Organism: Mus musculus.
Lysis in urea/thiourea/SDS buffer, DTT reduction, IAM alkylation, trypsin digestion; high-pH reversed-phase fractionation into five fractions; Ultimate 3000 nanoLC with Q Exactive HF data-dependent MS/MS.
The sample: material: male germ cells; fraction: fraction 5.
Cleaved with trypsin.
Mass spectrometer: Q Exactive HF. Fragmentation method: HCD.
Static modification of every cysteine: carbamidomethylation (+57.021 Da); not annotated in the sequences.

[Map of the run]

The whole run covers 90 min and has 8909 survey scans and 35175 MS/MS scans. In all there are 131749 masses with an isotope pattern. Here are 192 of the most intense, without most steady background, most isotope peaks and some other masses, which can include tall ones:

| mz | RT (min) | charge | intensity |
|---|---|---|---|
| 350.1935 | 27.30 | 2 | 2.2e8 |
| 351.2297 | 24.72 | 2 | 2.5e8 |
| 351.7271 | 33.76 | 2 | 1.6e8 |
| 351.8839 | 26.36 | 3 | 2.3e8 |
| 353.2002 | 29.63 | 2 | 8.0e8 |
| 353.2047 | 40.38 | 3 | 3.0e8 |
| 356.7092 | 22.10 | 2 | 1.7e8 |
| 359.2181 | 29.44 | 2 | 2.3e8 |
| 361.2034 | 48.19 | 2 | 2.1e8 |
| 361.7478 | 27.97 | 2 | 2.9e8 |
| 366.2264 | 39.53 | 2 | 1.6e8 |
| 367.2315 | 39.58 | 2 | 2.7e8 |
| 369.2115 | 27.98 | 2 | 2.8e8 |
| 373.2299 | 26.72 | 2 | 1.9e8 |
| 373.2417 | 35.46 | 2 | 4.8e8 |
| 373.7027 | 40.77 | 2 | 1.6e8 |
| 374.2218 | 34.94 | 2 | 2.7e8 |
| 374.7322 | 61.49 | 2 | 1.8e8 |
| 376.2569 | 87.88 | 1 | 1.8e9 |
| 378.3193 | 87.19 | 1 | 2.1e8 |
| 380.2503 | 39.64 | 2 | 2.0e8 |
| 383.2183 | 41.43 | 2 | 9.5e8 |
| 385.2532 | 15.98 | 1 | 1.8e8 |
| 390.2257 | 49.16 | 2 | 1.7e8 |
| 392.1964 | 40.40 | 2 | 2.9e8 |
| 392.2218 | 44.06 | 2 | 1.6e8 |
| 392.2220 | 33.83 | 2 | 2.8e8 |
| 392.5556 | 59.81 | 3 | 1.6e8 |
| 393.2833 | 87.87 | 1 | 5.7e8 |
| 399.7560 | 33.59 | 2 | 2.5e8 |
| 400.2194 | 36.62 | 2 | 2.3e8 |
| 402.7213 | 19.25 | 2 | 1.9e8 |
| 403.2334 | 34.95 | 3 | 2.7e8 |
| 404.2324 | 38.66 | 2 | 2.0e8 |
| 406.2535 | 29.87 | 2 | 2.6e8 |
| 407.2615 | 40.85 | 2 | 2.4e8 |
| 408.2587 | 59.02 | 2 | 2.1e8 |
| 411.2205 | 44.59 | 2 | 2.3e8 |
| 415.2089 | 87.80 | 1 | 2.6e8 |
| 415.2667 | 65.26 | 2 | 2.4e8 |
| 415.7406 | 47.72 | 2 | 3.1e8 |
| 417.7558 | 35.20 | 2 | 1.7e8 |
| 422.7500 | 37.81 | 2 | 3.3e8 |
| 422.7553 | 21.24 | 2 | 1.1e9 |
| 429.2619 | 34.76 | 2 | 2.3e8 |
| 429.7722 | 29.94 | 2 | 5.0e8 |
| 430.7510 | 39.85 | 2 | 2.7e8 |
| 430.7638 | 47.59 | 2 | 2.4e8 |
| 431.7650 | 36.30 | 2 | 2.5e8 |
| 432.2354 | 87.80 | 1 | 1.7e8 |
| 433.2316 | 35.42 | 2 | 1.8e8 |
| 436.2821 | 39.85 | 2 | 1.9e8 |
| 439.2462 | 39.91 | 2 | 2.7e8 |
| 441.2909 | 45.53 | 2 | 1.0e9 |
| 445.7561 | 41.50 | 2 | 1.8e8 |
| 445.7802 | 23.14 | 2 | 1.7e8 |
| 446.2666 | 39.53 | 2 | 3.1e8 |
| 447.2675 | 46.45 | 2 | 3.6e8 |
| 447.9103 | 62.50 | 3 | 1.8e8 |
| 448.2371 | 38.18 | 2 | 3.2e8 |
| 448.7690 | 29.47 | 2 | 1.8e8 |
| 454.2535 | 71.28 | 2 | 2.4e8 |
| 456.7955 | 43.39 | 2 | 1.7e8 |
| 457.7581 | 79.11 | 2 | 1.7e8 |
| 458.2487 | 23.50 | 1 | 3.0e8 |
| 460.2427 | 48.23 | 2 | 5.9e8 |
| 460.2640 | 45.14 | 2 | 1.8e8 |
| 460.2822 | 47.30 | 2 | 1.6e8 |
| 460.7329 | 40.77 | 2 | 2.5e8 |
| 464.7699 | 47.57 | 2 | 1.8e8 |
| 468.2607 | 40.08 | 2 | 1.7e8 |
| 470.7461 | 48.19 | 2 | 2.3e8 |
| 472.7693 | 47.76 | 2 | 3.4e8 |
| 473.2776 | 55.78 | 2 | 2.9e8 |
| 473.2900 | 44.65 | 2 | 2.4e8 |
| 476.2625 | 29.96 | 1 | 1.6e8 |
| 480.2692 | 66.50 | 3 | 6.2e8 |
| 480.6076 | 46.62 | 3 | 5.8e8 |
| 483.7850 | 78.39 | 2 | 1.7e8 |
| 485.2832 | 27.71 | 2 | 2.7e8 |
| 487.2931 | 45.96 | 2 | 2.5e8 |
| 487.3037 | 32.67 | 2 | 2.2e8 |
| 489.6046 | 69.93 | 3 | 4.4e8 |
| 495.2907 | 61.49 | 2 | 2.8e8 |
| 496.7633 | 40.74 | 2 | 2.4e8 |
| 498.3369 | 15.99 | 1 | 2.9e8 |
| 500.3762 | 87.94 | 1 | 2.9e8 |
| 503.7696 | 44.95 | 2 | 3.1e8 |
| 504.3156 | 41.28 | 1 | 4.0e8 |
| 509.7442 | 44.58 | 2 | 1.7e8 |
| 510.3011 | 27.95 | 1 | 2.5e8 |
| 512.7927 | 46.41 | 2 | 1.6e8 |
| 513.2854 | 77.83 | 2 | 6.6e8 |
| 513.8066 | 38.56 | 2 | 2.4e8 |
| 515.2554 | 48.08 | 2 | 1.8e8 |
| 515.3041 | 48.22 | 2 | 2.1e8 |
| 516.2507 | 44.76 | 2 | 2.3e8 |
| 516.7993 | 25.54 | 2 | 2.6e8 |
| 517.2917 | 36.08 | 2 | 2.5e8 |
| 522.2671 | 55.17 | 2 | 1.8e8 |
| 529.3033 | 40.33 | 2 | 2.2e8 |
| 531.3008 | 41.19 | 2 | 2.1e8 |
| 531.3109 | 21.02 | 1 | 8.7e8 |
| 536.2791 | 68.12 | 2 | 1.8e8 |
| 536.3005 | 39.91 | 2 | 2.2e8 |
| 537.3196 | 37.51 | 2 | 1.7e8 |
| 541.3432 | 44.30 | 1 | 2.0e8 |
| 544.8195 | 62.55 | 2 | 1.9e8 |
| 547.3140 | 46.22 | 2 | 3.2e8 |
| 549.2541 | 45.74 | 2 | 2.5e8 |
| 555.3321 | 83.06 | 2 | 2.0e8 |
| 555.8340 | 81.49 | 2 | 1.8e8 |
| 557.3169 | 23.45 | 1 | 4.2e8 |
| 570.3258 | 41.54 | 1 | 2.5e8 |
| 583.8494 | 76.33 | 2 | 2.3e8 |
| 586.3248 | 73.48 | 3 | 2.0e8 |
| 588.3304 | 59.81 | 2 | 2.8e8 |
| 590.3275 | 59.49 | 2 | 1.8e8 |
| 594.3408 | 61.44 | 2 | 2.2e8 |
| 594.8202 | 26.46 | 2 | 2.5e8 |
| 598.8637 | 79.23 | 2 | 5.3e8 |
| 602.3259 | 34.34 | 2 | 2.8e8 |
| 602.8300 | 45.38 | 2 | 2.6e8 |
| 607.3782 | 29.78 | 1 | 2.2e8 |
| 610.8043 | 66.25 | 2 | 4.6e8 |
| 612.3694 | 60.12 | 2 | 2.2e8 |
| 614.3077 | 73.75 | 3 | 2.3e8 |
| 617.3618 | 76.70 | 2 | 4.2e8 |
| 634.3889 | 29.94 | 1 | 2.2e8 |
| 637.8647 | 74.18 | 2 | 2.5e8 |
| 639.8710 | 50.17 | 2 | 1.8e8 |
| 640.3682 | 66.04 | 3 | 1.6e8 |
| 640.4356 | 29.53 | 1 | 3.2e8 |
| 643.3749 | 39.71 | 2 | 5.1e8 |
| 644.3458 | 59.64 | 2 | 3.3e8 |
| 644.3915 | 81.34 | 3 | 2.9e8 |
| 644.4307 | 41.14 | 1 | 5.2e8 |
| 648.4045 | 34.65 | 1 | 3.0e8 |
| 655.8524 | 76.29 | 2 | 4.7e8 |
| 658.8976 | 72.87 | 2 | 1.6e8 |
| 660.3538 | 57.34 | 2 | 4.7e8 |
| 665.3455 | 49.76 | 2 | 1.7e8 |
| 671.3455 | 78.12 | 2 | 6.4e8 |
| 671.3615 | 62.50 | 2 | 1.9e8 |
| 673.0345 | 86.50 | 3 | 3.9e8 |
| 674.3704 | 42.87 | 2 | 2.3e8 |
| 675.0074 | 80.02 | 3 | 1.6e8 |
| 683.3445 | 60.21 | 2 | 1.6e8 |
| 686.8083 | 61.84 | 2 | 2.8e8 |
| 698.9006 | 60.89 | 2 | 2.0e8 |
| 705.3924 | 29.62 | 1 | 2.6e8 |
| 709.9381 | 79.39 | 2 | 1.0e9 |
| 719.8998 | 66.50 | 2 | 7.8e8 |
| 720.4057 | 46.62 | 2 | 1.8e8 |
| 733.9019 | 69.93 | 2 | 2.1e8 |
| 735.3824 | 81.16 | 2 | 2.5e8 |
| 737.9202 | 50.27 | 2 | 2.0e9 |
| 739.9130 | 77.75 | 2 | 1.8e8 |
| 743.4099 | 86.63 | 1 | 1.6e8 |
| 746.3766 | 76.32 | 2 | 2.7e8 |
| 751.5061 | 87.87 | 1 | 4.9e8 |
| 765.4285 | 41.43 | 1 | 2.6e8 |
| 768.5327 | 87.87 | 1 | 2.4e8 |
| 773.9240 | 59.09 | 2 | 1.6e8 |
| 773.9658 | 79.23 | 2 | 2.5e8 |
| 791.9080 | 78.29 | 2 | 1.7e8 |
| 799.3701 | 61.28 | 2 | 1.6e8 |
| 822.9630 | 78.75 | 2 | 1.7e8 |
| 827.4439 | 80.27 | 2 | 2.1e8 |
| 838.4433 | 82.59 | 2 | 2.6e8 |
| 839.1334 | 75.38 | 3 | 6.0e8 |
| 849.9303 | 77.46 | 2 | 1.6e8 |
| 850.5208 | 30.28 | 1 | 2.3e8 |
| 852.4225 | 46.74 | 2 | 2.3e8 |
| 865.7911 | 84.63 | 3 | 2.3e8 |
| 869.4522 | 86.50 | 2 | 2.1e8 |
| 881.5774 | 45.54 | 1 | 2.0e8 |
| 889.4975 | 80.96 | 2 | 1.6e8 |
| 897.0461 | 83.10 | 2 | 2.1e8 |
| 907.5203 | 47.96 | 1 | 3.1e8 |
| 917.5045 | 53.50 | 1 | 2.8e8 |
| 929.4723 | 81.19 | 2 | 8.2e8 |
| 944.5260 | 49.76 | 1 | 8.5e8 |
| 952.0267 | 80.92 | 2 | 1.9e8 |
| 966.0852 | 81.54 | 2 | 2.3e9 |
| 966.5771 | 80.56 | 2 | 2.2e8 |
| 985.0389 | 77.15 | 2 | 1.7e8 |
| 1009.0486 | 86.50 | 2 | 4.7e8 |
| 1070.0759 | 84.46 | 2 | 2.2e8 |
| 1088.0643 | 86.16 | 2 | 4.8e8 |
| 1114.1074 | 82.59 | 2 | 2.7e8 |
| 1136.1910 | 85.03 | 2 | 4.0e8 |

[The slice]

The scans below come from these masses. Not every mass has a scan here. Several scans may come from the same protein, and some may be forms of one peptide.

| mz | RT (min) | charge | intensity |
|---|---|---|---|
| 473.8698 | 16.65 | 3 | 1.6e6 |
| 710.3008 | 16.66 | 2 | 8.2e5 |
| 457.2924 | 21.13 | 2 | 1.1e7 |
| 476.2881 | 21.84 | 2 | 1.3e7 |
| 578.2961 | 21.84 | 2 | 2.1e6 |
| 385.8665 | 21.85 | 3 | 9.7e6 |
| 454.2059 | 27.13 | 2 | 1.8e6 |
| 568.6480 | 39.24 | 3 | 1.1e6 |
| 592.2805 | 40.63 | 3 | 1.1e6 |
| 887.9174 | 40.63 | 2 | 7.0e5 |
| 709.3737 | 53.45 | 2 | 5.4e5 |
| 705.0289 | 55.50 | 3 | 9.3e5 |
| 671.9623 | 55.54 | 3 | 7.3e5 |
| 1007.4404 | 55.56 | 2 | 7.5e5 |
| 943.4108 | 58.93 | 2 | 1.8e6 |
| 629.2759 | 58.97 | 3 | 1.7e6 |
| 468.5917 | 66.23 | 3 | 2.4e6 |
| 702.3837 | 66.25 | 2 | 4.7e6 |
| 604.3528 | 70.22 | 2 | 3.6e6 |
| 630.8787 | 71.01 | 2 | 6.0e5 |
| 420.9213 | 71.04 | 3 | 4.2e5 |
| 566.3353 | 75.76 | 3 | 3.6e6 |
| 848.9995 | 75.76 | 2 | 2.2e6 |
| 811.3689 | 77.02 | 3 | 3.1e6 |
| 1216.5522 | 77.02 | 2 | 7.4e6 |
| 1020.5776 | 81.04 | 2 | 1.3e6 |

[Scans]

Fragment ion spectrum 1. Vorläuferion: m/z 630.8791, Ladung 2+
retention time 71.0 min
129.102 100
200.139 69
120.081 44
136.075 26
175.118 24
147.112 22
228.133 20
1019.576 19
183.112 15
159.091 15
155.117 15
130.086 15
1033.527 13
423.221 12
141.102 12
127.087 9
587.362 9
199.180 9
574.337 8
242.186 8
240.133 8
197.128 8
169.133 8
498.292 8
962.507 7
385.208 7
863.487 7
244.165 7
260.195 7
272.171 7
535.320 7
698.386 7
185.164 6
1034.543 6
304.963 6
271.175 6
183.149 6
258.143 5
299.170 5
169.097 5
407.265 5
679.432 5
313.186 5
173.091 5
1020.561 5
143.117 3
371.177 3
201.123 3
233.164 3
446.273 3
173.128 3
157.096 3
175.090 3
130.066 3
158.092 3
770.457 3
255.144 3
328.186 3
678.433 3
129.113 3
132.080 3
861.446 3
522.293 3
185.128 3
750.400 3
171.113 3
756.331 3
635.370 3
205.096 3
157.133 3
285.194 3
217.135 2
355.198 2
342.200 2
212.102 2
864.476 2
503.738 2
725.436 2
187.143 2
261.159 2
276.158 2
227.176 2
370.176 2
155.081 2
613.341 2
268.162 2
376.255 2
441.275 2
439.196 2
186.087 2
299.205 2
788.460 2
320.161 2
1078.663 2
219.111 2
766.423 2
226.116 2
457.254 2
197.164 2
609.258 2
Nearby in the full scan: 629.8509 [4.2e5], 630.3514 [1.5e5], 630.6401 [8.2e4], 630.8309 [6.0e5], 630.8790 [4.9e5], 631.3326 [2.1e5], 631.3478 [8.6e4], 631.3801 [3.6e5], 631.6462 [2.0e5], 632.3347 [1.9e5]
Annotation: 147.11: y1 +K; 276.16: y2 +E; 423.22: y3 +F; 522.29: y4 +V; 635.37: y5 +L; 750.40: y6 +D; 863.49: y7 +I; 1019.58: y9 +GV; 574.34: y10^2 +K; 242.19: b2 +LK; 299.21: b3 +G; 129.10: y1-H2O; 130.09: y1-NH3; 258.14: y2-H2O; 285.19: int KGV; 328.19: int VID; 342.20: int IDL; 385.21: int GVID; 120.08: imm(F)
Sequence: LKGVIDLVFEK (firm, 99%)
Protein: Eukaryotic translation initiation factor 4 gamma 3 (Eif4g3, Q80XI3)
Probably co-isolated: NIATYYGAFIK [z=2] - 228.13: b2; 260.20: y2; 299.17: b3; 407.27: y3; 535.32: y5; 698.39: y6; 861.45: y7; 1033.53: y9

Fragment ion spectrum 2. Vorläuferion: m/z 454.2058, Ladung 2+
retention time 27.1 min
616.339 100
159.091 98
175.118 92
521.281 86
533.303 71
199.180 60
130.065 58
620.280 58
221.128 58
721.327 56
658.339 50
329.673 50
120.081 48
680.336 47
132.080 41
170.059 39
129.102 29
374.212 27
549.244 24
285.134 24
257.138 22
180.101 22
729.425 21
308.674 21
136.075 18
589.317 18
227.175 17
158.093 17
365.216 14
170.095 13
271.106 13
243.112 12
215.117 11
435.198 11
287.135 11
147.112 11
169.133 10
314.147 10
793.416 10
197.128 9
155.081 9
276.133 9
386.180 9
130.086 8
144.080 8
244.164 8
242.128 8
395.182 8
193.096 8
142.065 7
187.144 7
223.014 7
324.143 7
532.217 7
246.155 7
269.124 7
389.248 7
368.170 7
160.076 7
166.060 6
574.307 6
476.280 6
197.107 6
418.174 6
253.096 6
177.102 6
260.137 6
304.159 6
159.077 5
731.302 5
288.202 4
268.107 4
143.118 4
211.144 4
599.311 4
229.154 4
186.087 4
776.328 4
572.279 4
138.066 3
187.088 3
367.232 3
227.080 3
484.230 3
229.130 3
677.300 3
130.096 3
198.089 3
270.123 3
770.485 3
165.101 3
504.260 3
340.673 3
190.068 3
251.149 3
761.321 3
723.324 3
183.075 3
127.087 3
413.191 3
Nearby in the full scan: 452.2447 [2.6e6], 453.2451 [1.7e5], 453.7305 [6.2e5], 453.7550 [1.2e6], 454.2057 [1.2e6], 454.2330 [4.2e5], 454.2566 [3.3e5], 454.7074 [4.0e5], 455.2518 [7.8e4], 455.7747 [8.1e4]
Annotation: 175.12: y1 +R; 304.16: y2 +E; 435.20: y3 +M; 549.24: y4 +N; 620.28: y5 +A; 721.33: y6 +T; 158.09: y1-NH3; 287.14: y2-NH3; 418.17: y3-NH3; 532.22: y4-NH3; 270.12: b2-H2O; 260.14: a2; 159.09: imm(W)
Sequence: WTANMER (firm, 99%)
Protein: Heat shock protein HSP 90-beta (Hsp90ab1, P11499) (or a close relative)

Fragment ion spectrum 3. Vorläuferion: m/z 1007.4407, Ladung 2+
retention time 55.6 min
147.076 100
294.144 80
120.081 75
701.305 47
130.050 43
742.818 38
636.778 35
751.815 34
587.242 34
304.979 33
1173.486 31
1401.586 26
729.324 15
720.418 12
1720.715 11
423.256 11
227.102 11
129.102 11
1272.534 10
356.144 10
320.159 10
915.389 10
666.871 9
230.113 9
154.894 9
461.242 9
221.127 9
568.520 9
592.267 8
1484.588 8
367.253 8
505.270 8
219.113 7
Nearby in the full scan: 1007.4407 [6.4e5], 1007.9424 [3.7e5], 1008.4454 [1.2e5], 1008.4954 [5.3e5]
Annotation: 147.08: y1 +Q; 294.14: y2 +F; 227.10: b2 +PE; 356.14: b3 +E; 592.27: b5 +VH; 729.32: b6 +H; 915.39: b8 +GE; 1173.49: b10 +EE; 587.24: b10^2; 1272.53: b11 +V; 636.78: b11^2; 1401.59: b12 +E; 701.31: b12^2; 751.82: b13^2 +T; 1720.72: b15 +FA; 130.05: y1-NH3; 742.82: b13-H2O^2; 219.11: int FA; 320.16: int TFA; 120.08: imm(F)
Sequence: PEEVHHGEEEVETFAFQ (firm, 99%)
Protein: Heat shock protein HSP 90-beta (Hsp90ab1, P11499)

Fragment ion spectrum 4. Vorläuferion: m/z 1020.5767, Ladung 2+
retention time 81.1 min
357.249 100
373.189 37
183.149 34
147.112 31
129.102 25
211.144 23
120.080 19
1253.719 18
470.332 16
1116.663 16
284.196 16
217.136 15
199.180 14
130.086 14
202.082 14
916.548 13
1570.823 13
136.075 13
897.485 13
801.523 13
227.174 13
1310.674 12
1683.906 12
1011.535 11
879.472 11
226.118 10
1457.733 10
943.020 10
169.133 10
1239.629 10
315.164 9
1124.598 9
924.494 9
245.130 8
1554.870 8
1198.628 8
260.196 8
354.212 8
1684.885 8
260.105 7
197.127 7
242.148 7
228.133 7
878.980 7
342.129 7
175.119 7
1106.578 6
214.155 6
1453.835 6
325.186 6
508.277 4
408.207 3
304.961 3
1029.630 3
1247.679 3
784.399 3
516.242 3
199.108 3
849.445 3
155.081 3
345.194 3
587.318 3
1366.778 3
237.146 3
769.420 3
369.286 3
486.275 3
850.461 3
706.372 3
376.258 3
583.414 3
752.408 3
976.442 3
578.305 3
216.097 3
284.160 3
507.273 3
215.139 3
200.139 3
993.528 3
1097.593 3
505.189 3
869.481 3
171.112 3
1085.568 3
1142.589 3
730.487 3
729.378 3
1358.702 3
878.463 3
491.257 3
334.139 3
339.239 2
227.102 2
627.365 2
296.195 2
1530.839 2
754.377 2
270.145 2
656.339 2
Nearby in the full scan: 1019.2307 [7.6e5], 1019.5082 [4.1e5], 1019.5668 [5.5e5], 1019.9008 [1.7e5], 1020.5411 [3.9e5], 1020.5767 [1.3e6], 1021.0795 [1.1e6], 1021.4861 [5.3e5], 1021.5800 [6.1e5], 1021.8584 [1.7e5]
Annotation: 147.11: y1 +K; 260.20: y2 +I; 357.25: y3 +P; 470.33: y4 +L; 583.41: y5 +L; 730.49: y6 +F; 801.52: y7 +A; 916.55: y8 +N(+0.98); 1029.63: y9 +L; 1116.66: y10 +S; 1253.72: y11 +H; 627.37: y11^2; 1453.84: y13 +SL; 1554.87: y14 +T; 245.13: b2 +LM; 373.19: b3 +Q; 486.28: b4 +I; 587.32: b5 +T; 924.49: b8 +SLH; 1239.63: b11 +SLN(+0.98); 1310.67: b12 +A; 1457.73: b13 +F; 729.38: b13^2; 1570.82: b14 +L; 1683.91: b15 +L; 129.10: y1-H2O; 130.09: y1-NH3; 339.24: y3-H2O; 656.34: b6-H2O; 769.42: b7-H2O; 217.14: a2; 345.19: a3; 183.15: int LP-CO; 197.13: int IT-H2O; 199.18: int LL-CO; 211.14: int LP; 214.16: int QI-CO; 215.14: int IT; 227.17: int LL; 242.15: int QI; 260.11: int MQ; 334.14: int N(+0.98)AF; 120.08: imm(F)
Sequence: LMQITSLHSLN(+0.98)AFLLPIK (firm, 99%)
Protein: GMP synthase [glutamine-hydrolyzing] (Gmps, Q3THK7)

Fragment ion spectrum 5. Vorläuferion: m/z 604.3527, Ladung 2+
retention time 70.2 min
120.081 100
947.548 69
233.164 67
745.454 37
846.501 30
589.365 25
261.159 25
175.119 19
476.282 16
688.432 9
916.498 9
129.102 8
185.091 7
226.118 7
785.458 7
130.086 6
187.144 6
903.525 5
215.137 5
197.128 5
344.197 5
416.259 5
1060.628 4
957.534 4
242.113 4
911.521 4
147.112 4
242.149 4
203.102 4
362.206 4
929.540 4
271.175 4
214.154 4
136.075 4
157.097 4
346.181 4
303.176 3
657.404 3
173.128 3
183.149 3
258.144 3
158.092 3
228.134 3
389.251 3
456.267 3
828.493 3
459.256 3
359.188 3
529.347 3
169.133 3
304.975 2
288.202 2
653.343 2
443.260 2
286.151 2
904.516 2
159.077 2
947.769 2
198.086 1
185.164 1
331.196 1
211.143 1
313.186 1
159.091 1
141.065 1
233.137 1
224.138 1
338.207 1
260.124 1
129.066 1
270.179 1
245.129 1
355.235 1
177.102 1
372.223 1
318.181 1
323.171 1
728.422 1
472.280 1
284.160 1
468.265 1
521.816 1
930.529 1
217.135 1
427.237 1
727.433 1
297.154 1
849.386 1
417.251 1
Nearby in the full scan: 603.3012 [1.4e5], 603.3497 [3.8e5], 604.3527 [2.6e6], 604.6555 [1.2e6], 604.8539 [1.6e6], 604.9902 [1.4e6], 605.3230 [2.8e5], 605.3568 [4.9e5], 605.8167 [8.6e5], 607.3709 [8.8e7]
Annotation: 175.12: y1 +R; 288.20: y2 +L; 389.25: y3 +T; 476.28: y4 +S; 589.37: y5 +L; 688.43: y6 +V; 745.45: y7 +G; 846.50: y8 +T; 947.55: y9 +T; 1060.63: y10 +L; 261.16: b2 +FL; 362.21: b3 +T; 158.09: y1-NH3; 271.18: y2-NH3; 372.22: y3-NH3; 459.26: y4-NH3; 728.42: y7-NH3; 828.49: y8-H2O; 929.54: y9-H2O; 930.53: y9-NH3; 521.82: y10-H2O^2; 344.20: b3-H2O; 233.16: a2; 129.10: int GV-CO; 141.07: int TG-H2O; 157.10: int GV; 159.08: int TG; 185.09: int TT-H2O; 187.14: int LT-CO; 197.13: int LT-H2O; 203.10: int TT; 215.14: int LT; 242.11: int TTG-H2O; 258.14: int TGV; 260.12: int TTG; 270.18: int GVL; 120.08: imm(F)
Sequence: FLTTGVLSTLR (firm, 99%)
Protein: GMP synthase [glutamine-hydrolyzing] (Gmps, Q3THK7)

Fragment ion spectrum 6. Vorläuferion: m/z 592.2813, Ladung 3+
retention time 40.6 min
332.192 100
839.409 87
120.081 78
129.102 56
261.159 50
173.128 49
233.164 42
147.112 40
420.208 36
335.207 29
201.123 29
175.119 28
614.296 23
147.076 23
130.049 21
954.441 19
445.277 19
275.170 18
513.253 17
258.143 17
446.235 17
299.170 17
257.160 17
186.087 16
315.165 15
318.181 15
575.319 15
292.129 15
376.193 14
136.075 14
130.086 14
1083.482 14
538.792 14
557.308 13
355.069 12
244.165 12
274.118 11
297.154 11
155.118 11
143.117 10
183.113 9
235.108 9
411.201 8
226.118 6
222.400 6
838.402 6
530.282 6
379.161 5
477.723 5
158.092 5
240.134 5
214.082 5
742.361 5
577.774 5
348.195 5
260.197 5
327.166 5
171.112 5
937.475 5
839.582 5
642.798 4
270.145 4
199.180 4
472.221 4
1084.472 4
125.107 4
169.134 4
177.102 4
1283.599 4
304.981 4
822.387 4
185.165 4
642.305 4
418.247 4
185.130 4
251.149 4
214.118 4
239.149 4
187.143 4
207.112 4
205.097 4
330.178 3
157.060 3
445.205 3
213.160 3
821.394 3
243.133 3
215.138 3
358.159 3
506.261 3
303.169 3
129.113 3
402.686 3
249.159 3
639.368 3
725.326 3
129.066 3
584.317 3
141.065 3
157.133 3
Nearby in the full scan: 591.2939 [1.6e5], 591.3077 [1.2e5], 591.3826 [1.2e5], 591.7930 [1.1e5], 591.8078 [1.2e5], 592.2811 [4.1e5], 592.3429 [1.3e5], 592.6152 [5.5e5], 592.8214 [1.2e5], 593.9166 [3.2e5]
Annotation: 175.12: y1 +R; 376.19: y3 +SN; 513.25: y4 +H; 614.30: y5 +T; 742.36: y6 +Q; 839.41: y7 +P; 420.21: y7^2; 954.44: y8 +D; 477.72: y8^2; 1083.48: y9 +E; 1283.60: y11 +SL; 642.31: y11^2; 201.12: b2 +LS; 821.39: b8; 158.09: y1-NH3; 725.33: y6-NH3; 822.39: y7-NH3; 411.20: y7-H2O^2; 183.11: b2-H2O; 270.15: b3-H2O; 327.17: b4-H2O; 173.13: a2; 274.12: int SGF-H2O; 292.13: int SGF; 358.16: int LED; 379.16: int SSGF; 120.08: imm(F); 129.11: imm(R)
Sequence: LSSGFSLEDPQTHSNR (firm, 99%)
Protein: Heat shock protein HSP 90-beta (Hsp90ab1, P11499)

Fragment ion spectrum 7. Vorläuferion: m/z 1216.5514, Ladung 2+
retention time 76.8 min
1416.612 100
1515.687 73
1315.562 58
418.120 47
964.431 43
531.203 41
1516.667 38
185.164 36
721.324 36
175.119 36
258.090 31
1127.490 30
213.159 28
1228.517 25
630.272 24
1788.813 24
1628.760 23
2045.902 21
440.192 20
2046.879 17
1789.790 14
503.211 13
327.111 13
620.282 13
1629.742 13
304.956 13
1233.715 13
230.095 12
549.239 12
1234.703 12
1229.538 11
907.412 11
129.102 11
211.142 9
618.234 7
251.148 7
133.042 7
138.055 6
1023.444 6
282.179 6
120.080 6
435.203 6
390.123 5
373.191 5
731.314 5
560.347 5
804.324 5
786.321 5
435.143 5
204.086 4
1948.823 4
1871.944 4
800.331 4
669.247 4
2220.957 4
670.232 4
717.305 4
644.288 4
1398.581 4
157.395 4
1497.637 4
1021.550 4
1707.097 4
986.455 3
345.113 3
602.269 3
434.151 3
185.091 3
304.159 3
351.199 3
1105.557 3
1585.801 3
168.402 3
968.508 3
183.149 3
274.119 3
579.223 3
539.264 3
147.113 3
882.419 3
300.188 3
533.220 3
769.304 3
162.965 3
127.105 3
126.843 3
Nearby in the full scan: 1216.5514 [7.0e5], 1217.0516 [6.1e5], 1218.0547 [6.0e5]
Relative to scan 2, the neutral mass is about 1524.69 Da heavier. Shared peaks include that scan's y1, y2, y3, y4, y5 and y6.
Annotation: 175.12: y1 +R; 304.16: y2 +E; 435.20: y3 +M; 549.24: y4 +N; 620.28: y5 +A; 721.32: y6 +T; 907.41: y7 +W; 964.43: y8 +G; 1127.49: y9 +Y; 1315.56: y11 +ST; 1416.61: y12 +T; 1515.69: y13 +V; 1628.76: y14 +I; 1788.81: y15 +C; 1948.82: y16 +C; 2045.90: y17 +P; 1023.44: y17^2; 213.16: b2 +LV; 300.19: b3 +S; 804.32: b7; 602.27: y5-H2O; 282.18: b3-H2O; 786.32: b7-H2O; 185.16: a2; 185.09: int SP; 230.10: int PC-CO; 258.09: int PC; 274.12: int CI; 373.19: int CIV; 418.12: int PCC; 434.15: int CCI; 531.20: int PCCI; 533.22: int CCIV; 630.27: int PCCIV; 731.31: int PCCIVT; 133.04: imm(C(cam))
Sequence: LVSSPCCIVTSTYGWTANMER (firm, 99%)
Protein: Heat shock protein HSP 90-beta (Hsp90ab1, P11499)

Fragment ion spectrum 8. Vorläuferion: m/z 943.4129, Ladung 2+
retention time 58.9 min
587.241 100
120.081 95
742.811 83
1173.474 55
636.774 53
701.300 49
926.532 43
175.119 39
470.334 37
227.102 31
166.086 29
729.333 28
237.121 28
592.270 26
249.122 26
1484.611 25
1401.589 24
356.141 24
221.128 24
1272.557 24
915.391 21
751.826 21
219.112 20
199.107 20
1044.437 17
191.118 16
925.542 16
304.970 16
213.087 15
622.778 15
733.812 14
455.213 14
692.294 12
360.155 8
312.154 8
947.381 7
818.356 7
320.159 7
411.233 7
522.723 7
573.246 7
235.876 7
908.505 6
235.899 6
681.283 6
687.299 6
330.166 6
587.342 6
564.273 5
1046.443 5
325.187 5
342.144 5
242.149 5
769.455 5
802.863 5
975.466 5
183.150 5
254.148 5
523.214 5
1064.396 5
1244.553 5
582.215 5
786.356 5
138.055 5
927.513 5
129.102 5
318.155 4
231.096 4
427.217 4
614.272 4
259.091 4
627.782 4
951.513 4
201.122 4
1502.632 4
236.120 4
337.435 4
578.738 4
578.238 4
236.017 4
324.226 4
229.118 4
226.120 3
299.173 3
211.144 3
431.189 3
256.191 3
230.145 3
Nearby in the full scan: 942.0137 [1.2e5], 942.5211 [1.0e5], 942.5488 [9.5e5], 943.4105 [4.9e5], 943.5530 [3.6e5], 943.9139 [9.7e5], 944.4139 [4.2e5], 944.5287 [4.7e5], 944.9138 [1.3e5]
Relative to scan 3, this peptide measures about 128.06 Da lighter. Recurring here: scan 3's b8, b10, b10^2, b11, b11^2, b12, b12^2 and b13^2. Shifted by that mass: scan 3's y2 to 166.09 (y1 here).
Annotation: 166.09: y1 +F; 237.12: y2 +A; 614.27: y5 +ETF; 227.10: b2 +PE; 356.14: b3 +E; 455.21: b4 +V; 592.27: b5 +H; 729.33: b6 +H; 786.36: b7 +G; 915.39: b8 +E; 1044.44: b9 +E; 522.72: b9^2; 1173.47: b10 +E; 587.24: b10^2; 1272.56: b11 +V; 636.77: b11^2; 1401.59: b12 +E; 701.30: b12^2; 1502.63: b13 +T; 751.83: b13^2; 219.11: y2-H2O; 578.24: b10-H2O^2; 627.78: b11-H2O^2; 692.29: b12-H2O^2; 1484.61: b13-H2O; 742.81: b13-H2O^2; 199.11: a2; 427.22: a4; 564.27: a5; 1244.55: a11; 201.12: int EV-CO; 213.09: int ET-H2O; 221.13: int TF-CO; 229.12: int EV; 231.10: int ET; 249.12: int TF; 259.09: int EE; 312.15: int VET-H2O; 320.16: int TFA; 330.17: int VET; 120.08: imm(F); 578.74: b10-H2O^2 M+1
Sequence: PEEVHHGEEEVETFAF (firm, 99%)
Protein: Heat shock protein HSP 90-beta (Hsp90ab1, P11499)

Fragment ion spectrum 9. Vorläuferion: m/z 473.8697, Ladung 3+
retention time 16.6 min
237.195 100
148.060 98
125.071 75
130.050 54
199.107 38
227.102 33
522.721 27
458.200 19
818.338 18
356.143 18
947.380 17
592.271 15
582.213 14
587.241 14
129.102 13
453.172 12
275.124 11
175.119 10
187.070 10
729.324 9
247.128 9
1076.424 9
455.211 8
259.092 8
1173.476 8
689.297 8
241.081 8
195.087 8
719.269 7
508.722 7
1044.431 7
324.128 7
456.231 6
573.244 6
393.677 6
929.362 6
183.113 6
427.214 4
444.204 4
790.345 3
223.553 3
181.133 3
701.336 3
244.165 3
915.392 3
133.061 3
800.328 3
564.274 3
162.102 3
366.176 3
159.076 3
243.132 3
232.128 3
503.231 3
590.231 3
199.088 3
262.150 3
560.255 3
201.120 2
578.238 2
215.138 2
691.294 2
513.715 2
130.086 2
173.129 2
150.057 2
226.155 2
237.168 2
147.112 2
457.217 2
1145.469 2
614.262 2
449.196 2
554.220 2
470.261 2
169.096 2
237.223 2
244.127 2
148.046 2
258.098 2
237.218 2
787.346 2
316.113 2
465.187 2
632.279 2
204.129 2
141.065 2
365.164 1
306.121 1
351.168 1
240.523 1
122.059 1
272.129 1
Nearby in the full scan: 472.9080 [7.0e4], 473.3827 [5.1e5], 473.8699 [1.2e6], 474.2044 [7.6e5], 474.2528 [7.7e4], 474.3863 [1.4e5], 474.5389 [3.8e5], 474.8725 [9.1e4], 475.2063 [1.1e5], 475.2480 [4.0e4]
Compared with scan 8, the neutral mass is about 466.22 Da lighter. Recurring here: that scan's b4, b5, b6, b8, b9, b9^2, b10 and b10^2.
Annotation: 148.06: y1 +E; 247.13: y2 +V; 227.10: b2 +PE; 356.14: b3 +E; 455.21: b4 +V; 592.27: b5 +H; 729.32: b6 +H; 365.16: b6^2; 393.68: b7^2 +G; 915.39: b8 +E; 458.20: b8^2; 1044.43: b9 +E; 522.72: b9^2; 1173.48: b10 +E; 587.24: b10^2; 130.05: y1-H2O; 947.38: y8-H2O; 449.20: b8-H2O^2; 513.72: b9-H2O^2; 578.24: b10-H2O^2; 199.11: a2; 427.21: a4; 564.27: a5; 701.34: a6; 159.08: int GE-CO; 187.07: int GE; 195.09: int HG; 241.08: int EE-H2O; 259.09: int EE; 275.12: int HH; 306.12: int HGE-H2O; 316.11: int GEE; 324.13: int HGE; 366.18: int EVH; 453.17: int HGEE; 503.23: int EVHH
Sequence: PEEVHHGEEEVE (firm, 99%)
Protein: Heat shock protein HSP 90-beta (Hsp90ab1, P11499)

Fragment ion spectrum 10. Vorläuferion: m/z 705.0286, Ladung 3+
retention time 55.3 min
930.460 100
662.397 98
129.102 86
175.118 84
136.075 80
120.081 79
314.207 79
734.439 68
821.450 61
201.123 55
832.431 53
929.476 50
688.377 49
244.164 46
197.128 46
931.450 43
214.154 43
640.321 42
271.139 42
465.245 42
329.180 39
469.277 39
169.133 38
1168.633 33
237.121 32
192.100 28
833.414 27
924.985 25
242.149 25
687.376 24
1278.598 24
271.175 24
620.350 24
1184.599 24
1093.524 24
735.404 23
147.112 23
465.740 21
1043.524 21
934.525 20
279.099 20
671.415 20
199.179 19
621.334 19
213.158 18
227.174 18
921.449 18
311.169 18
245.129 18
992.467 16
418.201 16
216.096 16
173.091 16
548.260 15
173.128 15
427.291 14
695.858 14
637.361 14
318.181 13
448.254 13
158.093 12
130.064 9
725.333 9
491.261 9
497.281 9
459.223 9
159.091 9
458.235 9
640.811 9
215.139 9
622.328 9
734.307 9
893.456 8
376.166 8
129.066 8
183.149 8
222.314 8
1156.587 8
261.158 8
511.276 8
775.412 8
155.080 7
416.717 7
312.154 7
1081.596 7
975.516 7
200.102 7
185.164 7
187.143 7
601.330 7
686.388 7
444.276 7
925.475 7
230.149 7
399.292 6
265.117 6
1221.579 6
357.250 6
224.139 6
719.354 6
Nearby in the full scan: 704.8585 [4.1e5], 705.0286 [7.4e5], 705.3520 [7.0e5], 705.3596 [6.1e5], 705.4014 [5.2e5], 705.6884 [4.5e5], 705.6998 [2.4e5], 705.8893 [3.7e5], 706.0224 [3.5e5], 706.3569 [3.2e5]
Annotation: 175.12: y1 +R; 620.35: y5; 832.43: y7 +PD; 416.72: y7^2; 929.48: y8 +P; 465.25: y8^2; 1043.52: y9 +N; 924.99: y17^2; 975.52: y18^2 +T; 265.12: b2 +YT; 621.33: b5 +SLR; 311.17: b5^2; 775.41: b7 +PG; 1184.60: b11; 158.09: y1-NH3; 271.18: y2-NH3; 237.12: a2; 120.08: imm(F); 136.08: imm(Y)
Sequence: YTSLRPGPPTNPPDFQGLR (firm, 99%)
Protein: Centrobin (Cntrob, Q8CB62)

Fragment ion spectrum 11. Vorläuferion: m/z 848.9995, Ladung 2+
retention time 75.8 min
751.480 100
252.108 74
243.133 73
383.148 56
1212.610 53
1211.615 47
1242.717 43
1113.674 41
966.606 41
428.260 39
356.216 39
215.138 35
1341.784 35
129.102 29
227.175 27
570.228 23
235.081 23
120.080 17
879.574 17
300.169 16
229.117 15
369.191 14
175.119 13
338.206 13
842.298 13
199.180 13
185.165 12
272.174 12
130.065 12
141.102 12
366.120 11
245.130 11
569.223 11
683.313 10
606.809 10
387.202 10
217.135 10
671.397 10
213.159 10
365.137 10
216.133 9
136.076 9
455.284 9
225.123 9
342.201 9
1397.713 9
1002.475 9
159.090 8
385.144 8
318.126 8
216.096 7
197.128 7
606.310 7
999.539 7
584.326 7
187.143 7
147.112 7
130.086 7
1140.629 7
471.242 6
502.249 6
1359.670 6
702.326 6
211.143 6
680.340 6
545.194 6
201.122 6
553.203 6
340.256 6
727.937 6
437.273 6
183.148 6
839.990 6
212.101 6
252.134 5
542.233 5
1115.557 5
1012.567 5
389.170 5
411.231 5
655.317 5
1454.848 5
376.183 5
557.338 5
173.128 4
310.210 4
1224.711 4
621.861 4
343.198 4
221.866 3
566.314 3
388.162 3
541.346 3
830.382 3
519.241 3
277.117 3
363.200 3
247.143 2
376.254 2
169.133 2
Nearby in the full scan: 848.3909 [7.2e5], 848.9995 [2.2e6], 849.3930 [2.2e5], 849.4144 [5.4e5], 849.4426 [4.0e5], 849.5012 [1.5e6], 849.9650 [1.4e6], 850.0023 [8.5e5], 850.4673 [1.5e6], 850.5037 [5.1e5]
Annotation: 175.12: y1 +R; 428.26: y4 +PVG; 541.35: y5 +L; 751.48: y7 +PL; 879.57: y8 +K; 966.61: y9 +S; 1113.67: y10 +F; 557.34: y10^2; 1242.72: y11 +E; 621.86: y11^2; 1341.78: y12 +V; 671.40: y12^2; 727.94: y13^2 +I; 243.13: b2 +EL; 356.22: b3 +I; 455.28: b4 +V; 584.33: b5 +E; 411.23: y4-NH3; 1224.71: y11-H2O; 225.12: b2-H2O; 338.21: b3-H2O; 437.27: b4-H2O; 566.31: b5-H2O; 215.14: a2; 839.99: parent-H2O^2; 169.13: int PV-CO; 183.15: int PL-CO; 185.17: int IV-CO; 197.13: int PV; 199.18: int LI-CO; 201.12: int VE-CO; 211.14: int PL; 213.16: int IV; 216.13: int SK; 227.18: int LI; 229.12: int VE; 277.12: int EF; 310.21: int LPV; 342.20: int IVE; 363.20: int FSK; 376.18: int VEF; 120.08: imm(F)
Sequence: ELIVEFSKPLLPVGR (firm, 99%)
Protein: Eukaryotic translation initiation factor 4 gamma 3 (Eif4g3, Q80XI3)

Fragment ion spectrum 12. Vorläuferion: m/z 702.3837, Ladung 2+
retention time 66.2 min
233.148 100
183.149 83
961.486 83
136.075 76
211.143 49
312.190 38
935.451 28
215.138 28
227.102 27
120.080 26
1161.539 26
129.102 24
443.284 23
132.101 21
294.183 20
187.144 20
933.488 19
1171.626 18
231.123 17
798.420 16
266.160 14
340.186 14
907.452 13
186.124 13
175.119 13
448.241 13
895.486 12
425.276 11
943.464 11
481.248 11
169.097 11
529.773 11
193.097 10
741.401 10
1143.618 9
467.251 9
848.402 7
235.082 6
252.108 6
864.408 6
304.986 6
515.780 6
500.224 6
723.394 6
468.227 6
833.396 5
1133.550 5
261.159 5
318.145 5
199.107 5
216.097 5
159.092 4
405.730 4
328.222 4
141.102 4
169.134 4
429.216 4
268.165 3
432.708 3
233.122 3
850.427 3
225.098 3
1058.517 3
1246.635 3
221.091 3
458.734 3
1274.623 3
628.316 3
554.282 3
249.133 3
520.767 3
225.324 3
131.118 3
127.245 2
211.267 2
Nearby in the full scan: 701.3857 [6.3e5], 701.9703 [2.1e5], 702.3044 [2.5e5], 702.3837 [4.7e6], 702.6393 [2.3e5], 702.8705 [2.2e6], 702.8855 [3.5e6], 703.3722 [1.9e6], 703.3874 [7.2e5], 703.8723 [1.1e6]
Annotation: 132.10: y1 +L; 233.15: y2 +T; 443.28: y4 +PI; 266.16: b2 +KH; 481.25: b4 +SQ; 628.32: b5 +F; 741.40: b6 +I; 798.42: b7 +G; 961.49: b8 +Y; 529.77: b9^2 +P; 1171.63: b10 +I; 215.14: y2-H2O; 328.22: y3-H2O; 425.28: y4-H2O; 249.13: b2-NH3; 723.39: b6-H2O; 943.46: b8-H2O; 520.77: b9-H2O^2; 933.49: a8; 1143.62: a10; 183.15: int PI-CO; 193.10: int GY-CO; 211.14: int PI; 216.10: int SQ; 221.09: int GY; 225.10: int HS; 261.16: int FI; 312.19: int PIT; 318.15: int GYP; 500.22: int HSQF; 120.08: imm(F); 136.08: imm(Y)
Sequence: KHSQFIGYPITL (firm, 99%)
Protein: Heat shock protein HSP 90-beta (Hsp90ab1, P11499) (or a close relative)

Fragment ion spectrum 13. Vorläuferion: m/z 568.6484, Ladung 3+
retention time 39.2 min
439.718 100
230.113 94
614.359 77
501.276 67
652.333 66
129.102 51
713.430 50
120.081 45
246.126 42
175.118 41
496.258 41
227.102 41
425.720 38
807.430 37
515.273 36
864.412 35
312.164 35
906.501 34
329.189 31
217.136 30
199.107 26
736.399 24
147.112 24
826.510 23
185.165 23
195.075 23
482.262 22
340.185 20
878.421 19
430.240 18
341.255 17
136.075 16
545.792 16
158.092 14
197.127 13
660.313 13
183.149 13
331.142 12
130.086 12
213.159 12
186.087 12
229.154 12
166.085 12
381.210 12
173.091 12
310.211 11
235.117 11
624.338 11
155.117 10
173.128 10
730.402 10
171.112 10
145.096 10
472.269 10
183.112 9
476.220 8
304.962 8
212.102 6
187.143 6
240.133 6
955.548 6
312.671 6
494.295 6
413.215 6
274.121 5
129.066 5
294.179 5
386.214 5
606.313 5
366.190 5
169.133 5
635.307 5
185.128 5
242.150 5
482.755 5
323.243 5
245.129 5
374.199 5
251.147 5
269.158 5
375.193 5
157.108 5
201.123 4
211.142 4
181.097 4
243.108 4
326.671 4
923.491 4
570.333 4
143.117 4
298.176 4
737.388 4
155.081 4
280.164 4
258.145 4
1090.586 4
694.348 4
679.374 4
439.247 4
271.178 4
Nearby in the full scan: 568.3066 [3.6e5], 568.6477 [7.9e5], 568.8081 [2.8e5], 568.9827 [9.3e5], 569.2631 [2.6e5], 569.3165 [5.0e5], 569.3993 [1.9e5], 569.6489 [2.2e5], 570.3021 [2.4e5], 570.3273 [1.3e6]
Annotation: 175.12: y1 +R; 329.19: y3 +PG; 430.24: y4 +T; 501.28: y5 +A; 251.15: y5^2; 614.36: y6 +I; 713.43: y7 +V; 826.51: y8 +I; 955.55: y9 +E; 730.40: y13^2; 245.13: b2 +ML; 515.27: b4 +NR; 258.15: b4^2; 652.33: b5 +H; 326.67: b5^2; 375.19: b6^2 +P; 878.42: b7 +E; 439.72: b7^2; 496.26: b8^2 +I; 1090.59: b9 +V; 545.79: b9^2; 157.11: y1-H2O; 158.09: y1-NH3; 312.16: y3-NH3; 413.22: y4-NH3; 635.31: b5-NH3; 366.19: b6-H2O^2; 679.37: b12-H2O^2; 217.14: a2; 624.34: a5; 145.10: int AT-CO; 155.08: int PG; 171.11: int TP-CO; 173.09: int AT; 181.10: int TP-H2O; 185.13: int IA; 185.17: int IV-CO; 199.11: int TP; 213.16: int IV; 227.10: int PE; 235.12: int HP; 340.19: int PEI
Sequence: MLNRHPEIVIATPGR (firm, 99%)
Protein: ATP-dependent RNA helicase DDX24 (Ddx24, Q9ESV0)

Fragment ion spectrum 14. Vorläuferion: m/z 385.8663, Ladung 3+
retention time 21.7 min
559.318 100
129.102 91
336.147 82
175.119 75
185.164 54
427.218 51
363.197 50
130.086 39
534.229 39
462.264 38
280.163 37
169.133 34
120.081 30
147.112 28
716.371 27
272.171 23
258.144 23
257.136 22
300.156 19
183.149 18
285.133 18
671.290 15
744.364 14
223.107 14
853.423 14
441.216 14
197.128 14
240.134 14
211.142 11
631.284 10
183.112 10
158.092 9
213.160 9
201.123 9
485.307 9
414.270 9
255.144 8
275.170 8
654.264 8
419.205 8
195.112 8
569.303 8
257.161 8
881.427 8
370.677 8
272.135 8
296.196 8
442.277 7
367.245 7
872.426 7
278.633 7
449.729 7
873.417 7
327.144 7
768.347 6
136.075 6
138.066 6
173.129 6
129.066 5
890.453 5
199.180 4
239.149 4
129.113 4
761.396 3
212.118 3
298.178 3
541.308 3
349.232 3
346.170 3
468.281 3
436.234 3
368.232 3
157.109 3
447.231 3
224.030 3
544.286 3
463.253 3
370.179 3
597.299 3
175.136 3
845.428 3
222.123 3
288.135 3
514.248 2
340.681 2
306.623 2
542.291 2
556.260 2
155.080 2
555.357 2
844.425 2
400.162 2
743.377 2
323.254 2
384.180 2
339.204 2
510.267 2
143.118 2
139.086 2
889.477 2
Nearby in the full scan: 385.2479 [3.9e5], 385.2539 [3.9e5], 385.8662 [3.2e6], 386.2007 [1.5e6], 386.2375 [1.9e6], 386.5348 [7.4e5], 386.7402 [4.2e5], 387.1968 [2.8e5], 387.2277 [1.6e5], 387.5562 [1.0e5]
Annotation: 147.11: y1 +K; 275.17: y2 +Q; 485.31: y4 +PL; 436.23: y7^2 +DRD; 285.13: b2 +HF; 400.16: b3 +D; 556.26: b4 +R; 278.63: b4^2; 671.29: b5 +D; 336.15: b5^2; 768.35: b6 +P; 881.43: b7 +L; 441.22: b7^2; 129.10: y1-H2O; 130.09: y1-NH3; 257.16: y2-H2O; 258.14: y2-NH3; 468.28: y4-NH3; 654.26: b5-NH3; 327.14: b5-H2O^2; 257.14: a2; 339.20: int PLQ; 419.21: int FDR; 534.23: int FDRD; 120.08: imm(F); 129.11: imm(R)
Sequence: HFDRDPLQK (firm, 99%)
Protein: GMP synthase [glutamine-hydrolyzing] (Gmps, Q3THK7)

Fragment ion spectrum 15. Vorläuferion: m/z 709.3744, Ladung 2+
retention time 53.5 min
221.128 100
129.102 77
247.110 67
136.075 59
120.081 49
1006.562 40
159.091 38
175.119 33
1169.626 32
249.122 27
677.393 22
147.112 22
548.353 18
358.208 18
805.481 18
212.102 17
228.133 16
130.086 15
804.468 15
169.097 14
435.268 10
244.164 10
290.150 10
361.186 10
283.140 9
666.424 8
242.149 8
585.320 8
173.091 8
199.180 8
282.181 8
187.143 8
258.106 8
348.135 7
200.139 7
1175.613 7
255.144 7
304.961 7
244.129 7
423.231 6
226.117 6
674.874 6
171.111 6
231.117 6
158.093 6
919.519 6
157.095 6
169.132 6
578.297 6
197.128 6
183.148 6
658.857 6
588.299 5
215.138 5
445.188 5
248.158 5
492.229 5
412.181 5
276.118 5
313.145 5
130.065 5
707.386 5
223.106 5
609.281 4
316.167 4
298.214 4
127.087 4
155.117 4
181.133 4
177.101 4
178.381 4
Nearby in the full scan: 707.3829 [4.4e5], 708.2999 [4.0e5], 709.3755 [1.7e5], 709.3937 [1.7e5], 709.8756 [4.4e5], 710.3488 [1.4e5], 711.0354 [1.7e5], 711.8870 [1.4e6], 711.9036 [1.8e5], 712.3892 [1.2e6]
Annotation: 175.12: y1 +R; 435.27: y3 +FL; 548.35: y4 +I; 677.39: y5 +E; 805.48: y6 +K; 919.52: y7 +N; 1006.56: y8 +S; 1169.63: y9 +Y; 585.32: y9^2; 658.86: y10^2 +F; 249.12: b2 +TF; 412.18: b3 +Y; 158.09: y1-NH3; 231.12: b2-H2O; 221.13: a2; 120.08: imm(F); 136.08: imm(Y)
Sequence: TFYSNKEIFLR (firm, 99%)
Protein: Heat shock protein HSP 90-beta (Hsp90ab1, P11499) (or a close relative)

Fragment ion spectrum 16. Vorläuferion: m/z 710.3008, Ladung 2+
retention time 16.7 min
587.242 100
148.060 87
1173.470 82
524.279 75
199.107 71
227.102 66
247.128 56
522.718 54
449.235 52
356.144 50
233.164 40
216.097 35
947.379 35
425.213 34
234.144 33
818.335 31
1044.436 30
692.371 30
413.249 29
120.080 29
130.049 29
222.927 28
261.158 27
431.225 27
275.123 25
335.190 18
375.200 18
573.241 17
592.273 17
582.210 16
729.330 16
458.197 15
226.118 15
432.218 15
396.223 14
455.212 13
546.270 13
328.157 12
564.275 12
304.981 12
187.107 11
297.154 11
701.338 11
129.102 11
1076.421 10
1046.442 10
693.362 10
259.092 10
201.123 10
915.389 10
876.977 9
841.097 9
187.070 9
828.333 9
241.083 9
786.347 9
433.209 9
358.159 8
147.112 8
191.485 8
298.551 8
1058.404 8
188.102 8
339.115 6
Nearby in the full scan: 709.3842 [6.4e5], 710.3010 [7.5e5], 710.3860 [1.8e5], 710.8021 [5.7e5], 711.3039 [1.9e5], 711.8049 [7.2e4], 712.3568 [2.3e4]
The same neutral mass as scan 9, at another charge and at about the same time. The peaks in common include that scan's b8, b8^2, b9, b9^2, b10, b10^2, y1 and y2.
Annotation: 148.06: y1 +E; 247.13: y2 +V; 828.33: y7; 227.10: b2 +PE; 356.14: b3 +E; 455.21: b4 +V; 592.27: b5 +H; 729.33: b6 +H; 786.35: b7 +G; 915.39: b8 +E; 458.20: b8^2; 1044.44: b9 +E; 522.72: b9^2; 1173.47: b10 +E; 587.24: b10^2; 130.05: y1-H2O; 358.16: y3-H2O; 947.38: y8-H2O; 1046.44: y9-H2O; 199.11: a2; 564.28: a5; 701.34: a6; 187.07: int GE; 241.08: int EE-H2O; 259.09: int EE; 275.12: int HH
Sequence: PEEVHHGEEEVE (firm, 99%)
Protein: Heat shock protein HSP 90-beta (Hsp90ab1, P11499)

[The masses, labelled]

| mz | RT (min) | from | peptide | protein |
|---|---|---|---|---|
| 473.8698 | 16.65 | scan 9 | PEEVHHGEEEVE | Hsp90ab1 |
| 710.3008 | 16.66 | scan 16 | PEEVHHGEEEVE | Hsp90ab1 |
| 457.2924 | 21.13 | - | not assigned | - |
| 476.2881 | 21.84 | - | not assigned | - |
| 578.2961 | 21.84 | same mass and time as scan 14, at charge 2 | HFDRDPLQK | Gmps |
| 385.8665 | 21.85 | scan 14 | HFDRDPLQK | Gmps |
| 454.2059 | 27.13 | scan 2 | WTANMER | Hsp90ab1 (or a close relative) |
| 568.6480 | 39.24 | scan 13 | MLNRHPEIVIATPGR | Ddx24 |
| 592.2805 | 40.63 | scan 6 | LSSGFSLEDPQTHSNR | Hsp90ab1 |
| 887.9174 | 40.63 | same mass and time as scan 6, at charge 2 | LSSGFSLEDPQTHSNR | Hsp90ab1 |
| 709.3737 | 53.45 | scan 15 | TFYSNKEIFLR | Hsp90ab1 (or a close relative) |
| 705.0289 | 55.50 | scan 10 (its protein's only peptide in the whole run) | YTSLRPGPPTNPPDFQGLR | Cntrob (rests on one peptide) |
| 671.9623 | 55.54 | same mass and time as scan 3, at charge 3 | PEEVHHGEEEVETFAFQ | Hsp90ab1 |
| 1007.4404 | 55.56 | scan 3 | PEEVHHGEEEVETFAFQ | Hsp90ab1 |
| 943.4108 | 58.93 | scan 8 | PEEVHHGEEEVETFAF | Hsp90ab1 |
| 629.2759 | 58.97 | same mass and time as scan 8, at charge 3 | PEEVHHGEEEVETFAF | Hsp90ab1 |
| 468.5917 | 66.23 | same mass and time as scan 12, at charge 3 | KHSQFIGYPITL | Hsp90ab1 (or a close relative) |
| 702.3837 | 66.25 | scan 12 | KHSQFIGYPITL | Hsp90ab1 (or a close relative) |
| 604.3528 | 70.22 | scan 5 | FLTTGVLSTLR | Gmps |
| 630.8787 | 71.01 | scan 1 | LKGVIDLVFEK | Eif4g3 |
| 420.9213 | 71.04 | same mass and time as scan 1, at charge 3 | LKGVIDLVFEK | Eif4g3 |
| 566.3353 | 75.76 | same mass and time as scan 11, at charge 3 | ELIVEFSKPLLPVGR | Eif4g3 |
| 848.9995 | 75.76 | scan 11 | ELIVEFSKPLLPVGR | Eif4g3 |
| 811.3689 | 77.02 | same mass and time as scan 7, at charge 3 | LVSSPCCIVTSTYGWTANMER | Hsp90ab1 |
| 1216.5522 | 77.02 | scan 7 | LVSSPCCIVTSTYGWTANMER | Hsp90ab1 |
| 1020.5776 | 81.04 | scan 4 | LMQITSLHSLN(+0.98)AFLLPIK | Gmps |

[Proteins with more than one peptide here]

- Scans 1 and 11: 2 peptides of Eukaryotic translation initiation factor 4 gamma 3 (Eif4g3, Q80XI3). These scans cover residues 783-793 and 1331-1345 of its 1579 residues.
- Scans 2, 3, 6, 7, 8, 9, 12, 15 and 16: 8 peptides of Heat shock protein HSP 90-beta (Hsp90ab1, P11499). These scans cover residues 2-18, 31-41, 204-215, 584-604 and 664-679 of its 724 residues. 3 of the peptides could also come from a close relative.
- Scans 4, 5 and 14: 3 peptides of GMP synthase [glutamine-hydrolyzing] (Gmps, Q3THK7). These scans cover residues 498-515, 579-589 and 619-627 of its 693 residues.